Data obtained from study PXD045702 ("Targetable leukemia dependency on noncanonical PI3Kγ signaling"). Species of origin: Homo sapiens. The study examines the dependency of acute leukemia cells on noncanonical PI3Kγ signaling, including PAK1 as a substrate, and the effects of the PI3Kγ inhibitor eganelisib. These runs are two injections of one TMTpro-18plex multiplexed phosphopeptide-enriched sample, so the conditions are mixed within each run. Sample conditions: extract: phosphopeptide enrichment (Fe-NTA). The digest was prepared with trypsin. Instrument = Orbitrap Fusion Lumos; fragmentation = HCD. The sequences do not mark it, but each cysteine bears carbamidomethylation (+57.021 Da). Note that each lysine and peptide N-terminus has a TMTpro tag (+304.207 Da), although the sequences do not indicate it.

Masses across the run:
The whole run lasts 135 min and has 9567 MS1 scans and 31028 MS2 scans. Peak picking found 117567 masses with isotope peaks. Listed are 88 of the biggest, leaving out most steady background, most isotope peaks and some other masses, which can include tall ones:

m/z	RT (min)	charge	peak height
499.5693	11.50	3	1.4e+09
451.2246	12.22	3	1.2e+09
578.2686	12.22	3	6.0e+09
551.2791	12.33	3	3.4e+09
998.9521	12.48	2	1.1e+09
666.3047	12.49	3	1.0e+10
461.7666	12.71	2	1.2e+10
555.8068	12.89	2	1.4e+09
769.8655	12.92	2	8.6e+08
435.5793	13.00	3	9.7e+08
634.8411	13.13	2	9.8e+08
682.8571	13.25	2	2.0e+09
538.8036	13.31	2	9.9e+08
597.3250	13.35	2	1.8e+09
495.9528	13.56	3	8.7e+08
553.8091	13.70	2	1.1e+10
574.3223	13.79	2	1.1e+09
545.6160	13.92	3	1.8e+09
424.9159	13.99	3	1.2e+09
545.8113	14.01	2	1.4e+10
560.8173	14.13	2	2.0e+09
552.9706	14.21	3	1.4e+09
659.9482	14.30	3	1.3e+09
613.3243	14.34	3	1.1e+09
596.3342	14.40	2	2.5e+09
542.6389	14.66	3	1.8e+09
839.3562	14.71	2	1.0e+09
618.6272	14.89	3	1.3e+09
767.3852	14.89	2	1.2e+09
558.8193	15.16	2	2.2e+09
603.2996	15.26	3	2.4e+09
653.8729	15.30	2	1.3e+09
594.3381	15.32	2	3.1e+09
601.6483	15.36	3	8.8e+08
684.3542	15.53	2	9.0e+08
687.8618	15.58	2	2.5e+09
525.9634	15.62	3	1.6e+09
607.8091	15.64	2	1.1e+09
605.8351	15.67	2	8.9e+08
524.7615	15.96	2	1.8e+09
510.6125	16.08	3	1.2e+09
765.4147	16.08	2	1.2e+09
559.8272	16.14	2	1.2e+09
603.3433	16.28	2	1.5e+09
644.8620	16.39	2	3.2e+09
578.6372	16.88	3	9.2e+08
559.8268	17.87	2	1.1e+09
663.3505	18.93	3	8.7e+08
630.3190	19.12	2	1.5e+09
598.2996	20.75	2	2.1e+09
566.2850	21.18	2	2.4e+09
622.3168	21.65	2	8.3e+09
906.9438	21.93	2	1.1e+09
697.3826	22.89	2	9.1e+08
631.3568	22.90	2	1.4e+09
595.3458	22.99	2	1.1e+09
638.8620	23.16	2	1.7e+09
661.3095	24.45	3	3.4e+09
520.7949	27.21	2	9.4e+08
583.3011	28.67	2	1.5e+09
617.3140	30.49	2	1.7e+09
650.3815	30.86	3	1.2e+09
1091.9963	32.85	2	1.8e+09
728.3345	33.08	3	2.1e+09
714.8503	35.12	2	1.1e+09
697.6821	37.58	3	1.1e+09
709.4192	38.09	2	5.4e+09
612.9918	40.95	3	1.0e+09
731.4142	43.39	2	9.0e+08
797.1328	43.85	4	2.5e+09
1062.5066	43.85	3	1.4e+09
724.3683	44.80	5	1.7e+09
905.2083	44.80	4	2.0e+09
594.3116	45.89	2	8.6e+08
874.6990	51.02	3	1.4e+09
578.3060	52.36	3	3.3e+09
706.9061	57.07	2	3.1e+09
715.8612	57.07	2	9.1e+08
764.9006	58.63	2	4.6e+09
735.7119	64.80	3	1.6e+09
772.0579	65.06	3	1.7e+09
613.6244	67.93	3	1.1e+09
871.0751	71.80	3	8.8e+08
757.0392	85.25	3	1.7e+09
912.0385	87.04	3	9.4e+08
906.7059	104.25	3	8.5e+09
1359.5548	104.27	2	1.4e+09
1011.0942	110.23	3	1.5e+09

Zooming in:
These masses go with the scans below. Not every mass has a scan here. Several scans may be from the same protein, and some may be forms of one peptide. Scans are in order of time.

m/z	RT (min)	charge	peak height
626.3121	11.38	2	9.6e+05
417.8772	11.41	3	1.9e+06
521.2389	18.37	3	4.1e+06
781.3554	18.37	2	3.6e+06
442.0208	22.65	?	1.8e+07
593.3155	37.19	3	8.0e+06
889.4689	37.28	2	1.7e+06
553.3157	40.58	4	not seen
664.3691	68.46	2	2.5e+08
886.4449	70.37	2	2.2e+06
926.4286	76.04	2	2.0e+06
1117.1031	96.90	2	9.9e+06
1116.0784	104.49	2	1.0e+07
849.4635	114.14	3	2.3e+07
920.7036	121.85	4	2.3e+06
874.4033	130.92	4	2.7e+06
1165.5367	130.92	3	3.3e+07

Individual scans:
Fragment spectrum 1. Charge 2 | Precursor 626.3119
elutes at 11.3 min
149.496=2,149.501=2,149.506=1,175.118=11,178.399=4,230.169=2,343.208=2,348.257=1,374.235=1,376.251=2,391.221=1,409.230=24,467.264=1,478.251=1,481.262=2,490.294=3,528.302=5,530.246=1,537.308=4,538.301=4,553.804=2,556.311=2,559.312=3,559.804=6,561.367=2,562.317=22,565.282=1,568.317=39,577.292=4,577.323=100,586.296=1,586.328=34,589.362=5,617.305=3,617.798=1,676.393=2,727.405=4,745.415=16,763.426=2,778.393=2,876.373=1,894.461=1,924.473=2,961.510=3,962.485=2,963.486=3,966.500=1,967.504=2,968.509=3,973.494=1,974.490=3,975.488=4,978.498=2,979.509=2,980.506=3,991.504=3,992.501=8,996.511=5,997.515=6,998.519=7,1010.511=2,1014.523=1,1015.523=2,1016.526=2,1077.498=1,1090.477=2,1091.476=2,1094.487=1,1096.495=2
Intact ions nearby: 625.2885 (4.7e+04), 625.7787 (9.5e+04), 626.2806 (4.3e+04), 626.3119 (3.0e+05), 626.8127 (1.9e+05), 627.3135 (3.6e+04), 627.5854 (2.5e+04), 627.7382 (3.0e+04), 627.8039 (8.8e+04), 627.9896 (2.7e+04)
Ranked matches:
1. ANVSS(ph)PHR - 0.99
Source protein: Proteasome inhibitor PI31 subunit (PSMF1, Q92530)
Ions assigned: y(1) at 175.118 | y(3) at 409.230 | y(7) at 876.373 | b(1) at 376.251 | b(2) at 490.294 | b(3) at 589.362 | b(4) at 676.393 | b(7) at 1077.498 | y(3)-H2O at 391.221 | y(4)-H3PO4 at 478.251 | y(5)-H3PO4 at 565.282 | y(7)-H3PO4 at 778.393 | b(5)-H3PO4 at 745.415 | b(7)-H2O++ at 530.246 | a(1) at 348.257 | a(3) at 561.367 | precursor-H3PO4++ at 577.323 | precursor-H2O++ at 617.305 | precursor-NH3++ at 617.798

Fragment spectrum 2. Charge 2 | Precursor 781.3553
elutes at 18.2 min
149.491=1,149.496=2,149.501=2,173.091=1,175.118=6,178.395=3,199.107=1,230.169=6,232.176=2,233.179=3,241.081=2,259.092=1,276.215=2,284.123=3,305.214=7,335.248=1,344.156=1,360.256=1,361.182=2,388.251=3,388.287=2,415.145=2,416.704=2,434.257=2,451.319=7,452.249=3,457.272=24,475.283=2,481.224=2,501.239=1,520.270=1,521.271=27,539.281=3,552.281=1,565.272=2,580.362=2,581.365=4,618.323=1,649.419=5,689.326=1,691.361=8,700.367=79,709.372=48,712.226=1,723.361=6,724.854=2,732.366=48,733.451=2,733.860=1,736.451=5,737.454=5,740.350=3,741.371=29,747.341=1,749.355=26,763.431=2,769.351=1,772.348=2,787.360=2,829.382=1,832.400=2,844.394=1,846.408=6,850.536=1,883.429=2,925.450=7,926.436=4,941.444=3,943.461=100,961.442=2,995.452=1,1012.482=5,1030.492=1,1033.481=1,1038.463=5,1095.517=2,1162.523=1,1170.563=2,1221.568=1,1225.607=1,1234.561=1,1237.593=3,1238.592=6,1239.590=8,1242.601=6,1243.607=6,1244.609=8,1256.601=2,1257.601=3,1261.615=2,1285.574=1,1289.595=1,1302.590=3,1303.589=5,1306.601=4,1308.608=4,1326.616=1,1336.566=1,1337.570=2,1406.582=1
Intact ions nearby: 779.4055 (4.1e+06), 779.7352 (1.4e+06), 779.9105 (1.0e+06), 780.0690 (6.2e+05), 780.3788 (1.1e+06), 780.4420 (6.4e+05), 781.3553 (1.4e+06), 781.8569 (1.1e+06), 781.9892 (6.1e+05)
Ranked matches:
1. M(ox)S(ph)PPPSGFGER - 0.99
Source protein: Isoform 2 of Ribonucleoprotein PTB-binding 1 (RAVER1, Q8IY67-2)
Ions assigned: y(1) at 175.118 | y(3) at 361.182 | y(5) at 565.272 | y(7) at 749.355 | y(8) at 846.408 | y(9) at 943.461 | b(1) at 452.249 | y(3)-NH3 at 344.156 | y(8)-NH3 at 829.382 | y(9)-H2O at 925.450 | y(9)-NH3 at 926.436 | y(10)-H3PO4 at 1012.482 | b(2)-H3PO4 at 521.271 | b(3)-H3PO4 at 618.323 | precursor-H3PO4++ at 732.366 | precursor-H2O++ at 772.348 | intact tag at 305.214

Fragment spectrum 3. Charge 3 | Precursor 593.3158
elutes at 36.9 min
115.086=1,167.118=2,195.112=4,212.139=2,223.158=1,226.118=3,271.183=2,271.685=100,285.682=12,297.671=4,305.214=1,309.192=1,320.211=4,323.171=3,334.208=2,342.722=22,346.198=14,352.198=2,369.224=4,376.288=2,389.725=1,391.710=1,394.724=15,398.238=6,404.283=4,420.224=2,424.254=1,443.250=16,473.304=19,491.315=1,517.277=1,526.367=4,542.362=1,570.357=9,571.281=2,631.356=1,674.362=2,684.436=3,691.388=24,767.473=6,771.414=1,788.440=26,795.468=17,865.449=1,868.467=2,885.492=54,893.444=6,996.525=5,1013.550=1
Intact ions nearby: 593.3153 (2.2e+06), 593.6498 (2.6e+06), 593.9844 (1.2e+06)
Ranked matches:
1. VS(ph)PPQPPPPQPPR - 0.99
Source protein: Isoform 5 of Splicing factor 1 (SF1, Q15637-5)
Ions assigned: y(3) at 369.224 | y(5)++ at 297.671 | y(6) at 691.388 | y(6)++ at 346.198 | y(7) at 788.440 | y(7)++ at 394.724 | y(8) at 885.492 | y(8)++ at 443.250 | y(9) at 1013.550 | b(1) at 404.283 | b(2) at 571.281 | b(5) at 893.444 | y(3)-NH3 at 352.198 | y(6)-NH3 at 674.362 | y(7)-NH3 at 771.414 | y(8)-NH3 at 868.467 | y(9)-NH3 at 996.525 | b(2)-H3PO4 at 473.304 | b(3)-H3PO4 at 570.357 | b(5)-H3PO4 at 795.468 | a(1) at 376.288 | a(5) at 865.449 | int. PP-CO at 167.118 | int. PP at 195.112 | int. PQ at 226.118 | int. PPQ at 323.171 | int. PPQP at 420.224 | int. PPQPP at 517.277 | intact tag at 305.214

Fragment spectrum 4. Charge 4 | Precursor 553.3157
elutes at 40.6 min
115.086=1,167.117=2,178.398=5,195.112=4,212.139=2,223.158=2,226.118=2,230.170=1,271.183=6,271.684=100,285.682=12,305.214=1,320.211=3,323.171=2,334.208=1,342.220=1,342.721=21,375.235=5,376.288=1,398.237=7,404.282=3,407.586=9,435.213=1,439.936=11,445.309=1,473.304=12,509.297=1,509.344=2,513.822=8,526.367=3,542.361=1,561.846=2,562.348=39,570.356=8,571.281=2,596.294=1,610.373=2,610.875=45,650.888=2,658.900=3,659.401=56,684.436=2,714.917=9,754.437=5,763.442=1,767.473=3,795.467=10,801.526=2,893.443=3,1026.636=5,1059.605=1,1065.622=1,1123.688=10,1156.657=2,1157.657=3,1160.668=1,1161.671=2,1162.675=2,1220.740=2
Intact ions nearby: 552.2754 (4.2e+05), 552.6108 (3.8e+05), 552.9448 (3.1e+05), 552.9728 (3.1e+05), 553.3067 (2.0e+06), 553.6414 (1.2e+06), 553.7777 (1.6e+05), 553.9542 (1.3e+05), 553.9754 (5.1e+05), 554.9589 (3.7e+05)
Relative to scan 3, this peptide measures about 432.31 Da heavier. The peaks in common include scan 3's b(1), b(2) and b(5). Shifted by that mass, divided by the ion's charge: scan 3's y(3) to 801.526 (y(4) here), y(5)++ to 513.822 (y(6)++ here), y(6) to 1123.688 (y(7) here), y(6)++ to 562.348 (y(7)++ here), y(7) to 1220.740 (y(8) here).
Ranked matches:
1. VS(ph)PPQPPPPQPPRK - 0.99
Source protein: Isoform 5 of Splicing factor 1 (SF1, Q15637-5)
Ions assigned: y(4) at 801.526 | y(6) at 1026.636 | y(6)++ at 513.822 | y(7) at 1123.688 | y(7)++ at 562.348 | y(7)+++ at 375.235 | y(8) at 1220.740 | y(8)++ at 610.875 | y(8)+++ at 407.586 | y(9)++ at 659.401 | y(9)+++ at 439.936 | b(1) at 404.282 | b(2) at 571.281 | b(5) at 893.443 | y(9)-NH3++ at 650.888 | y(10)-NH3++ at 714.917 | y(11)-NH3++ at 763.442 | b(2)-H3PO4 at 473.304 | b(3)-H3PO4 at 570.356 | b(5)-H3PO4 at 795.467 | a(1) at 376.288 | int. PP-CO at 167.117 | int. PP at 195.112 | int. PQ at 226.118 | int. PPQ at 323.171 | intact tag at 305.214

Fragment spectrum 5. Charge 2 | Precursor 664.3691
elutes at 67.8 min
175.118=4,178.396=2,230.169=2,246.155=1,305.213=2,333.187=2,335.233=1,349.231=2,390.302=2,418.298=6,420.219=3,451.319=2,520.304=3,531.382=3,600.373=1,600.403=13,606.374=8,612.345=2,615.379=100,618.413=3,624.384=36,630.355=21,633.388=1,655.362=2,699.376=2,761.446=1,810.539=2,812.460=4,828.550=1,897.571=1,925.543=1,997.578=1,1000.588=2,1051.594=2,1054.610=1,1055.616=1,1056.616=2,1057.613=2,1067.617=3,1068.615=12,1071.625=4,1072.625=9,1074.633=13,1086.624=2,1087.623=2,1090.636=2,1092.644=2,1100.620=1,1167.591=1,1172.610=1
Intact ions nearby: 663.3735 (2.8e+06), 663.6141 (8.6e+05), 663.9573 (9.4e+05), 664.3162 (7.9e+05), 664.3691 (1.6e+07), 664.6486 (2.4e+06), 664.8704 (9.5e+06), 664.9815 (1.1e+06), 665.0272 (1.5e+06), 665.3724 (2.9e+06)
Ranked matches:
1. LLS(ph)PLSSAR - 0.99
Source protein: Isoform 2 of Ribonucleoprotein PTB-binding 1 (RAVER1, Q8IY67-2)
Ions assigned: y(1) at 175.118 | y(2) at 246.155 | y(3) at 333.187 | y(4) at 420.219 | y(6) at 630.355 | b(1) at 418.298 | b(2) at 531.382 | y(6)-H2O at 612.345 | y(7)-H3PO4 at 699.376 | y(8)-H3PO4 at 812.460 | b(3)-H3PO4 at 600.403 | b(5)-H3PO4 at 810.539 | b(6)-H3PO4 at 897.571 | a(1) at 390.302 | precursor-H3PO4++ at 615.379 | precursor-H2O++ at 655.362 | intact tag at 305.213

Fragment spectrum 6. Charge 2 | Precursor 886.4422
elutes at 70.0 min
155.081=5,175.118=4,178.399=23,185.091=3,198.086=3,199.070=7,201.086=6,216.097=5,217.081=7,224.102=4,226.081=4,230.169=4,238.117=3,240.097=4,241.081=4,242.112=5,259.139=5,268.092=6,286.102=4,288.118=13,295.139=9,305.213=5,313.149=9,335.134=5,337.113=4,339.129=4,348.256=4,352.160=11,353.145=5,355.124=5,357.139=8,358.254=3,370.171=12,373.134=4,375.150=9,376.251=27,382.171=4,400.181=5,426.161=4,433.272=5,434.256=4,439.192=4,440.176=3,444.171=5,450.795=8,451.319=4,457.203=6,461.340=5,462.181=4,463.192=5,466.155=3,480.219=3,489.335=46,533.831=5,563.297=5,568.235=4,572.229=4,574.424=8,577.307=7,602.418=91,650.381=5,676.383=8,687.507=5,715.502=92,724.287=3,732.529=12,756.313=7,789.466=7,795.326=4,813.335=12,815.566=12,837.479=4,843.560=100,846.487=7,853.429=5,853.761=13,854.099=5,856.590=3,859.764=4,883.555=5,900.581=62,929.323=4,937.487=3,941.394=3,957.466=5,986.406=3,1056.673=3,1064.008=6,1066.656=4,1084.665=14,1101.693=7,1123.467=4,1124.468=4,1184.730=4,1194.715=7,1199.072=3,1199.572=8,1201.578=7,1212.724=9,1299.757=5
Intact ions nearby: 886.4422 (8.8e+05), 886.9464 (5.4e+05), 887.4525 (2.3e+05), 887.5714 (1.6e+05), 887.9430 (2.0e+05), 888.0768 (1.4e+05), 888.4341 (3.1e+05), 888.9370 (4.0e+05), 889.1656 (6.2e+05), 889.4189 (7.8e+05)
Ranked matches:
1. ALLLQGPSQSSS(ph)EA - 0.70
2. ALLLQGPSQSS(ph)SEA - 0.25
The site of the modification is ambiguous.
Source protein: Regulator of G-protein signaling 19 (RGS19, P49795)
Ions assigned, taking the likeliest candidate: y(9) at 929.323 | b(1) at 376.251 | b(2) at 489.335 | b(3) at 602.418 | b(4) at 715.502 | b(5) at 843.560 | b(6) at 900.581 | b(8) at 1084.665 | b(9) at 1212.724 | b(10) at 1299.757 | y(2)-H2O at 201.086 | y(3)-H3PO4 at 288.118 | y(4)-H3PO4 at 375.150 | y(5)-H3PO4 at 462.181 | b(6)-NH3 at 883.555 | b(8)-H2O at 1066.656 | b(9)-H2O at 1194.715 | a(1) at 348.256 | a(2) at 461.340 | a(3) at 574.424 | a(4) at 687.507 | a(5) at 815.566 | a(8) at 1056.673 | a(9) at 1184.730 | int. GP at 155.081 | int. PS at 185.091 | int. SQ-H2O at 198.086 | int. SQ at 216.097 | int. GPS-H2O at 224.102 | int. GPS at 242.112 | int. PSQ-H2O at 295.139 | int. PSQ at 313.149 | int. QGPS at 370.171 | int. PSQS at 400.181 | intact tag at 305.213

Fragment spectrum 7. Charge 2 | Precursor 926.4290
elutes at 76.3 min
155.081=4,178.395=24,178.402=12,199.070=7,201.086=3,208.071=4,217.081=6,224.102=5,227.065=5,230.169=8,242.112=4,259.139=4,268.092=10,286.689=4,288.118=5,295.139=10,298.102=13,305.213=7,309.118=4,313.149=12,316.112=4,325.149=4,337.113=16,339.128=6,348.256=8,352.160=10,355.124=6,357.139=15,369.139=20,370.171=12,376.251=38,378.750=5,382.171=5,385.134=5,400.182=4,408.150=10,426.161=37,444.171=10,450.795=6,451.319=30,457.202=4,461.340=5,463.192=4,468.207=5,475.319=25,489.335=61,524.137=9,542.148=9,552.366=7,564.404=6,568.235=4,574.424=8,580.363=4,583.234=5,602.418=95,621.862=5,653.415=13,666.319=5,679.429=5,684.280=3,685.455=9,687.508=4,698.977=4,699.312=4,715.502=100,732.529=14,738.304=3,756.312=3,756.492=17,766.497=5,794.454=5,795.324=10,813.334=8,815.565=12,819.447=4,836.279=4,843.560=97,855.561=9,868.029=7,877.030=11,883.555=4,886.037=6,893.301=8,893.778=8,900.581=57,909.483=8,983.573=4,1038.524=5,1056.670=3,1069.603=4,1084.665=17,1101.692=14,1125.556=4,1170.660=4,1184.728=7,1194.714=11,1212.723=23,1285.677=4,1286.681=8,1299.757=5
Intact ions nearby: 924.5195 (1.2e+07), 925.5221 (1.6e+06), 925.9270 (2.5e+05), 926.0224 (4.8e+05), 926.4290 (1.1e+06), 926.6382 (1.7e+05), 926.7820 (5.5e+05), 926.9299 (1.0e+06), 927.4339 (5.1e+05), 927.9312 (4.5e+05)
Ranked matches:
1. ALLLQGPSQSS(ph)S(ph)EA - 0.90
Source protein: Regulator of G-protein signaling 19 (RGS19, P49795)
Ions assigned: b(1) at 376.251 | b(2) at 489.335 | b(3) at 602.418 | b(4) at 715.502 | b(5) at 843.560 | b(6) at 900.581 | b(8) at 1084.665 | b(9) at 1212.723 | b(10) at 1299.757 | y(2)-H2O at 201.086 | y(3)-H3PO4 at 288.118 | y(5)-H3PO4 at 542.148 | b(6)-NH3 at 883.555 | b(9)-H2O at 1194.714 | a(1) at 348.256 | a(2) at 461.340 | a(3) at 574.424 | a(4) at 687.508 | a(5) at 815.565 | a(8) at 1056.670 | a(9) at 1184.728 | int. GP at 155.081 | int. GPS-H2O at 224.102 | int. GPS at 242.112 | int. PSQ-H2O at 295.139 | int. PSQ at 313.149 | int. QGPS at 370.171 | int. PSQS at 400.182 | intact tag at 305.213

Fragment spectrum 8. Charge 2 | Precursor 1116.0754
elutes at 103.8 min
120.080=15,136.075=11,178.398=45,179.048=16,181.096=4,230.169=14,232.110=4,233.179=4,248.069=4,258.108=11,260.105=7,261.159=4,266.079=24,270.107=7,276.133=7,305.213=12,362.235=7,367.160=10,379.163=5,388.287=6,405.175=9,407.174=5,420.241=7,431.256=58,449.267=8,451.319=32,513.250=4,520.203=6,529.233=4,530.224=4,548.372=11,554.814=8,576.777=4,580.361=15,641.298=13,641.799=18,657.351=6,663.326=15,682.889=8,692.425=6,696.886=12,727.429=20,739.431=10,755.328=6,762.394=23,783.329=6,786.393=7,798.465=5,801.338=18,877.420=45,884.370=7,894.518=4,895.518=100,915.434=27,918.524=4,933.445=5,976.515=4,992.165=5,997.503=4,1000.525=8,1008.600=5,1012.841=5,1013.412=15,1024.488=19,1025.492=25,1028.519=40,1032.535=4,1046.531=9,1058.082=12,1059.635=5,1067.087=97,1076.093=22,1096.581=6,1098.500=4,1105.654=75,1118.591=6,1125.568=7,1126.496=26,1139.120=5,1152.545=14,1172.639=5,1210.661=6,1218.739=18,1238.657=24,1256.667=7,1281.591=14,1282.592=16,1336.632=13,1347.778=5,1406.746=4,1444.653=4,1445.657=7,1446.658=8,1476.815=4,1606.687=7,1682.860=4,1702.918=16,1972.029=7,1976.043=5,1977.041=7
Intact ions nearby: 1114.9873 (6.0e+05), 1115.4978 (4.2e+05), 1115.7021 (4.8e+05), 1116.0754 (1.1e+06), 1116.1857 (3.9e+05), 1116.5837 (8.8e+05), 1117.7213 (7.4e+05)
Ranked matches:
1. GS(ph)PEEELPLPAFEK - 0.99
Source protein: Tight junction-associated protein 1 (TJAP1, Q5JTD0)
Ions assigned: y(1) at 451.319 | y(2) at 580.361 | y(3) at 727.429 | y(4) at 798.465 | y(5) at 895.518 | y(6) at 1008.600 | y(7) at 1105.654 | y(8) at 1218.739 | y(9) at 1347.778 | y(10) at 1476.815 | y(12) at 1702.918 | b(1) at 362.235 | b(2) at 529.233 | b(4) at 755.328 | b(5) at 884.370 | b(6) at 1013.412 | b(7) at 1126.496 | b(9) at 1336.632 | b(2)-H3PO4 at 431.256 | b(4)-H3PO4 at 657.351 | b(5)-H3PO4 at 786.393 | b(6)-H3PO4 at 915.434 | b(7)-H3PO4 at 1028.519 | b(8)-H3PO4 at 1125.568 | b(9)-H3PO4 at 1238.657 | b(11)-H3PO4 at 1406.746 | b(13)-H3PO4 at 1682.860 | a(7) at 1098.500 | precursor-H3PO4++ at 1067.087 | F immonium at 120.080 | intact tag at 305.213

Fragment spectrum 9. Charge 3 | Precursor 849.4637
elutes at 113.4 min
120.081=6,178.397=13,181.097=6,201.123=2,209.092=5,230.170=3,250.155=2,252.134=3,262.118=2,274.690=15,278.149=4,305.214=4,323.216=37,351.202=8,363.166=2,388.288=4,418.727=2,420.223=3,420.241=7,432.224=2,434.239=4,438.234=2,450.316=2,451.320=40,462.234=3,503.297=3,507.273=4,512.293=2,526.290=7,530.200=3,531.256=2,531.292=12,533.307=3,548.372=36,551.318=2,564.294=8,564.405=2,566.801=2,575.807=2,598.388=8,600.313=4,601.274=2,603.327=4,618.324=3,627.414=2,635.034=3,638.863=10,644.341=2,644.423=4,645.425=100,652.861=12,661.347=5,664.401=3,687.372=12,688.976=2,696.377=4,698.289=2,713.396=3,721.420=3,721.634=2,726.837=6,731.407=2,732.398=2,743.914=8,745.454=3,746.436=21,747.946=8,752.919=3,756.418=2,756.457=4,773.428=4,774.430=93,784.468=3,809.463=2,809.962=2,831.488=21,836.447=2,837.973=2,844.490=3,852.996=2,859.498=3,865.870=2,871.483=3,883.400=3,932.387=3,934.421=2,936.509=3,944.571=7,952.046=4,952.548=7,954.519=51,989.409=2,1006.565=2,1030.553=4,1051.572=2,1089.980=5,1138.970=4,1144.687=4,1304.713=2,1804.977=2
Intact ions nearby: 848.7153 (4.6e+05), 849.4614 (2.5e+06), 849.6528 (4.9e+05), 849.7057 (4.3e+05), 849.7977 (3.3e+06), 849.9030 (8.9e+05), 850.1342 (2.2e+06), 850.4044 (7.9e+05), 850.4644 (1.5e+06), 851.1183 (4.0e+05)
Ranked matches:
1. DSGPLPT(ph)PPGVSLLGEPPK - 0.99
Source protein: Isoform 2 of Ribonucleoprotein PTB-binding 1 (RAVER1, Q8IY67-2)
Ions assigned: y(1) at 451.320 | y(2) at 548.372 | y(2)++ at 274.690 | y(3) at 645.425 | y(3)++ at 323.216 | y(5) at 831.488 | y(6) at 944.571 | y(8) at 1144.687 | y(12)++ at 747.946 | b(1) at 420.241 | b(2) at 507.273 | b(3) at 564.294 | b(4) at 661.347 | b(5) at 774.430 | b(6) at 871.483 | y(3)-H2O at 627.414 | y(4)-H2O at 756.457 | b(5)-H2O at 756.418 | b(7)-H3PO4 at 954.519 | b(8)-H3PO4 at 1051.572 | b(11)-H3PO4 at 1304.713 | a(5) at 746.436 | int. SL at 201.123 | int. PPG at 252.134 | int. PPGV at 351.202 | int. PPGVS at 438.234 | int. PT(ph)PPG at 530.200 | int. PPGVSL at 551.318 | intact tag at 305.214

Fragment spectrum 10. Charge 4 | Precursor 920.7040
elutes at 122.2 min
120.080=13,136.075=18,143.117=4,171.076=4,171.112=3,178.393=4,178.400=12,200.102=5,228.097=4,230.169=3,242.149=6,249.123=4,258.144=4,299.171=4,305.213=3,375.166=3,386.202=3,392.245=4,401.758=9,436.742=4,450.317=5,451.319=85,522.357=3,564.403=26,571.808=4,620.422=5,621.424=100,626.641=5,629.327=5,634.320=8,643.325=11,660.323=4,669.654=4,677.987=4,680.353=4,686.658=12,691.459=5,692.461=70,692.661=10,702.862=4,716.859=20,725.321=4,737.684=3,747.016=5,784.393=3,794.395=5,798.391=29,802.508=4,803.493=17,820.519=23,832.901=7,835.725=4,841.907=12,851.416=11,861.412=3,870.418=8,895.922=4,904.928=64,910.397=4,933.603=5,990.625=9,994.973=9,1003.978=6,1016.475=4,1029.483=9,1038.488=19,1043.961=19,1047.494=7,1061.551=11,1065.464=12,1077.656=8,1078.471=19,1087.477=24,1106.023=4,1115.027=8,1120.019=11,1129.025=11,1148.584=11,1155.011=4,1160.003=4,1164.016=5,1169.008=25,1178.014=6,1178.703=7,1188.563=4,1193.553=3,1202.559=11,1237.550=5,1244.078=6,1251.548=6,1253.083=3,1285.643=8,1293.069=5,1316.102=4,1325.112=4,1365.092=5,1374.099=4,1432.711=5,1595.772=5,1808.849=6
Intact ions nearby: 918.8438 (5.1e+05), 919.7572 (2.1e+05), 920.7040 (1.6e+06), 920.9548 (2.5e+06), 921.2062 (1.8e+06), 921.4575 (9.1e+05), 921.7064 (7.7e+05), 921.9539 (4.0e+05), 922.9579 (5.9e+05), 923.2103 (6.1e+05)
Ranked matches:
1. SSGGSGGGPLSHFYSGS(ph)PTSYFTSGLQAGLK - 0.85
2. SSGGSGGGPLSHFYS(ph)GSPTSYFTSGLQAGLK - 0.15
The site of the modification is ambiguous.
Source protein: Isoform 2 of Ribonucleoprotein PTB-binding 1 (RAVER1, Q8IY67-2)
Ions assigned, taking the likeliest candidate: y(1) at 451.319 | y(2) at 564.403 | y(3) at 621.424 | y(4) at 692.461 | y(5) at 820.519 | y(6) at 933.603 | y(7) at 990.625 | y(8) at 1077.656 | y(9) at 1178.703 | b(1) at 392.245 | b(5) at 680.353 | b(7) at 794.395 | b(8) at 851.416 | b(10) at 1061.551 | b(11) at 1148.584 | b(12) at 1285.643 | b(12)++ at 643.325 | b(13) at 1432.711 | b(13)++ at 716.859 | b(14) at 1595.772 | b(14)++ at 798.391 | b(15)++ at 841.907 | b(16)++ at 870.418 | b(21)++ at 1178.014 | b(22)++ at 1251.548 | b(25)++ at 1374.099 | y(5)-NH3 at 803.493 | b(12)-H2O++ at 634.320 | b(15)-H2O++ at 832.901 | b(16)-H2O++ at 861.412 | b(17)-H3PO4 at 1808.849 | b(17)-H3PO4++ at 904.928 | b(19)-H3PO4++ at 1003.978 | b(19)-H2O++ at 1043.961 | b(20)-H3PO4++ at 1047.494 | b(20)-H2O++ at 1087.477 | b(21)-H3PO4++ at 1129.025 | b(21)-H2O++ at 1169.008 | b(22)-H3PO4++ at 1202.559 | b(23)-H3PO4++ at 1253.083 | b(23)-H2O++ at 1293.069 | b(25)-H3PO4++ at 1325.112 | b(25)-H2O++ at 1365.092 | int. GL-CO at 143.117 | int. GL at 171.112 | int. QA at 200.102 | int. LQ at 242.149 | int. FT at 249.123 | int. SGL at 258.144 | int. GLQ at 299.171 | int. SGLQ at 386.202 | F immonium at 120.080 | Y immonium at 136.075 | intact tag at 305.213

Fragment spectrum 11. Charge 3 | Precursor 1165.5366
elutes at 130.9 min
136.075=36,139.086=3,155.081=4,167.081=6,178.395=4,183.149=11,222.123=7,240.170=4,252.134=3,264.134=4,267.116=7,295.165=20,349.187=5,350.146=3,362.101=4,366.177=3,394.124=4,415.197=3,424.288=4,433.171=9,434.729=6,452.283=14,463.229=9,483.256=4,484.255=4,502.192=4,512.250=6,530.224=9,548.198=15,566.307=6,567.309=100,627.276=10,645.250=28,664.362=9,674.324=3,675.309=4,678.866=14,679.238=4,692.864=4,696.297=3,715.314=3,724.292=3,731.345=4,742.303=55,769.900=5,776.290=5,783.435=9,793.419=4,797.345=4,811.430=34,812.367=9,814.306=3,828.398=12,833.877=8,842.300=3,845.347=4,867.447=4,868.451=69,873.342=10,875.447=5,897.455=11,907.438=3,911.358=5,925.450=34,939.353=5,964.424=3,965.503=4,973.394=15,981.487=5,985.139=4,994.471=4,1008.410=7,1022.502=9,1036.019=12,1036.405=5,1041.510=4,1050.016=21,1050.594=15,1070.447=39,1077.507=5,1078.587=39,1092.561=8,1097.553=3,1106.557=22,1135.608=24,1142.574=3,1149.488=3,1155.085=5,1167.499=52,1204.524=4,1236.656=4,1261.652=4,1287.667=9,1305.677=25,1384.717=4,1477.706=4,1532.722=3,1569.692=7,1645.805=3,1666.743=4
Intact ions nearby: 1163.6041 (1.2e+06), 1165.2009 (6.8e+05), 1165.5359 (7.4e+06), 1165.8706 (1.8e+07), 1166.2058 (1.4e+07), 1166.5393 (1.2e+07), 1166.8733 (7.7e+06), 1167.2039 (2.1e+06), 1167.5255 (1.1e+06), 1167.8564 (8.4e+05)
Ranked matches:
1. FDPFGPIGTS(ph)PPGPNPDHLPPPGYDDMYL - 0.99
Source protein: Proteasome inhibitor PI31 subunit (PSMF1, Q92530)
Ions assigned: y(2) at 295.165 | y(8) at 973.394 | y(9) at 1070.447 | y(10) at 1167.499 | b(1) at 452.283 | b(2) at 567.309 | b(3) at 664.362 | b(4) at 811.430 | b(5) at 868.451 | b(6) at 965.503 | b(7) at 1078.587 | b(8) at 1135.608 | b(9) at 1236.656 | y(10)-H2O at 1149.488 | b(4)-H2O at 793.419 | b(10)-H3PO4 at 1305.677 | a(1) at 424.288 | a(4) at 783.435 | a(7) at 1050.594 | int. GP at 155.081 | int. PPG at 252.134 | int. PPGP at 349.187 | int. PDH at 350.146 | int. DDM at 362.101 | int. DHL at 366.177 | int. YDD at 394.124 | int. PPGY at 415.197 | int. PGYD at 433.171 | int. PDHL at 463.229 | int. PPPGY at 512.250 | int. PPGYD at 530.224 | int. PGYDD at 548.198 | int. PPPGYD at 627.276 | int. PPGYDD at 645.250 | int. PNPDHL at 674.324 | int. PGYDDM at 679.238 | Y immonium at 136.075

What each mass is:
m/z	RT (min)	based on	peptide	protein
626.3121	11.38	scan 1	ANVSS(ph)PHR	PSMF1
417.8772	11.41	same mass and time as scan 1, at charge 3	ANVSS(ph)PHR	PSMF1
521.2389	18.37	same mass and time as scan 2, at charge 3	M(ox)S(ph)PPPSGFGER	RAVER1
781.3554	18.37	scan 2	M(ox)S(ph)PPPSGFGER	RAVER1
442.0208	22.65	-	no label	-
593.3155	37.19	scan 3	VS(ph)PPQPPPPQPPR	SF1
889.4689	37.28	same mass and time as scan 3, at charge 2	VS(ph)PPQPPPPQPPR	SF1
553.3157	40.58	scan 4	VS(ph)PPQPPPPQPPRK	SF1
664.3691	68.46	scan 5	LLS(ph)PLSSAR	RAVER1
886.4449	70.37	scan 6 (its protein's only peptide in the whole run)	ALLLQGPSQSSS(ph)EA (site uncertain)	RGS19 (rests on one peptide)
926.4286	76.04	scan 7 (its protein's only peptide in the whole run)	ALLLQGPSQSS(ph)S(ph)EA	RGS19 (rests on one peptide)
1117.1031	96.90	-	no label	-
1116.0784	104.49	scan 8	GS(ph)PEEELPLPAFEK	TJAP1
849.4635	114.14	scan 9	DSGPLPT(ph)PPGVSLLGEPPK	RAVER1
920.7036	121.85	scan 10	SSGGSGGGPLSHFYSGS(ph)PTSYFTSGLQAGLK (site uncertain)	RAVER1
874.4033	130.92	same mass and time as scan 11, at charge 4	FDPFGPIGTS(ph)PPGPNPDHLPPPGYDDMYL	PSMF1
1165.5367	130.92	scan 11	FDPFGPIGTS(ph)PPGPNPDHLPPPGYDDMYL	PSMF1

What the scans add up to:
- Scans 1 and 11: 2 peptides of Proteasome inhibitor PI31 subunit (PSMF1, Q92530). These scans cover residues 149-156 and 243-271 of its 271 residues.
- Scans 2, 5, 9 and 10: 4 peptides of Isoform 2 of Ribonucleoprotein PTB-binding 1 (RAVER1, Q8IY67-2). These scans cover residues 482-500, 565-573 and 616-657 of its 739 residues.
- Scans 3 and 4: 2 peptides of Isoform 5 of Splicing factor 1 (SF1, Q15637-5). These scans cover residues 111-124 of its 673 residues.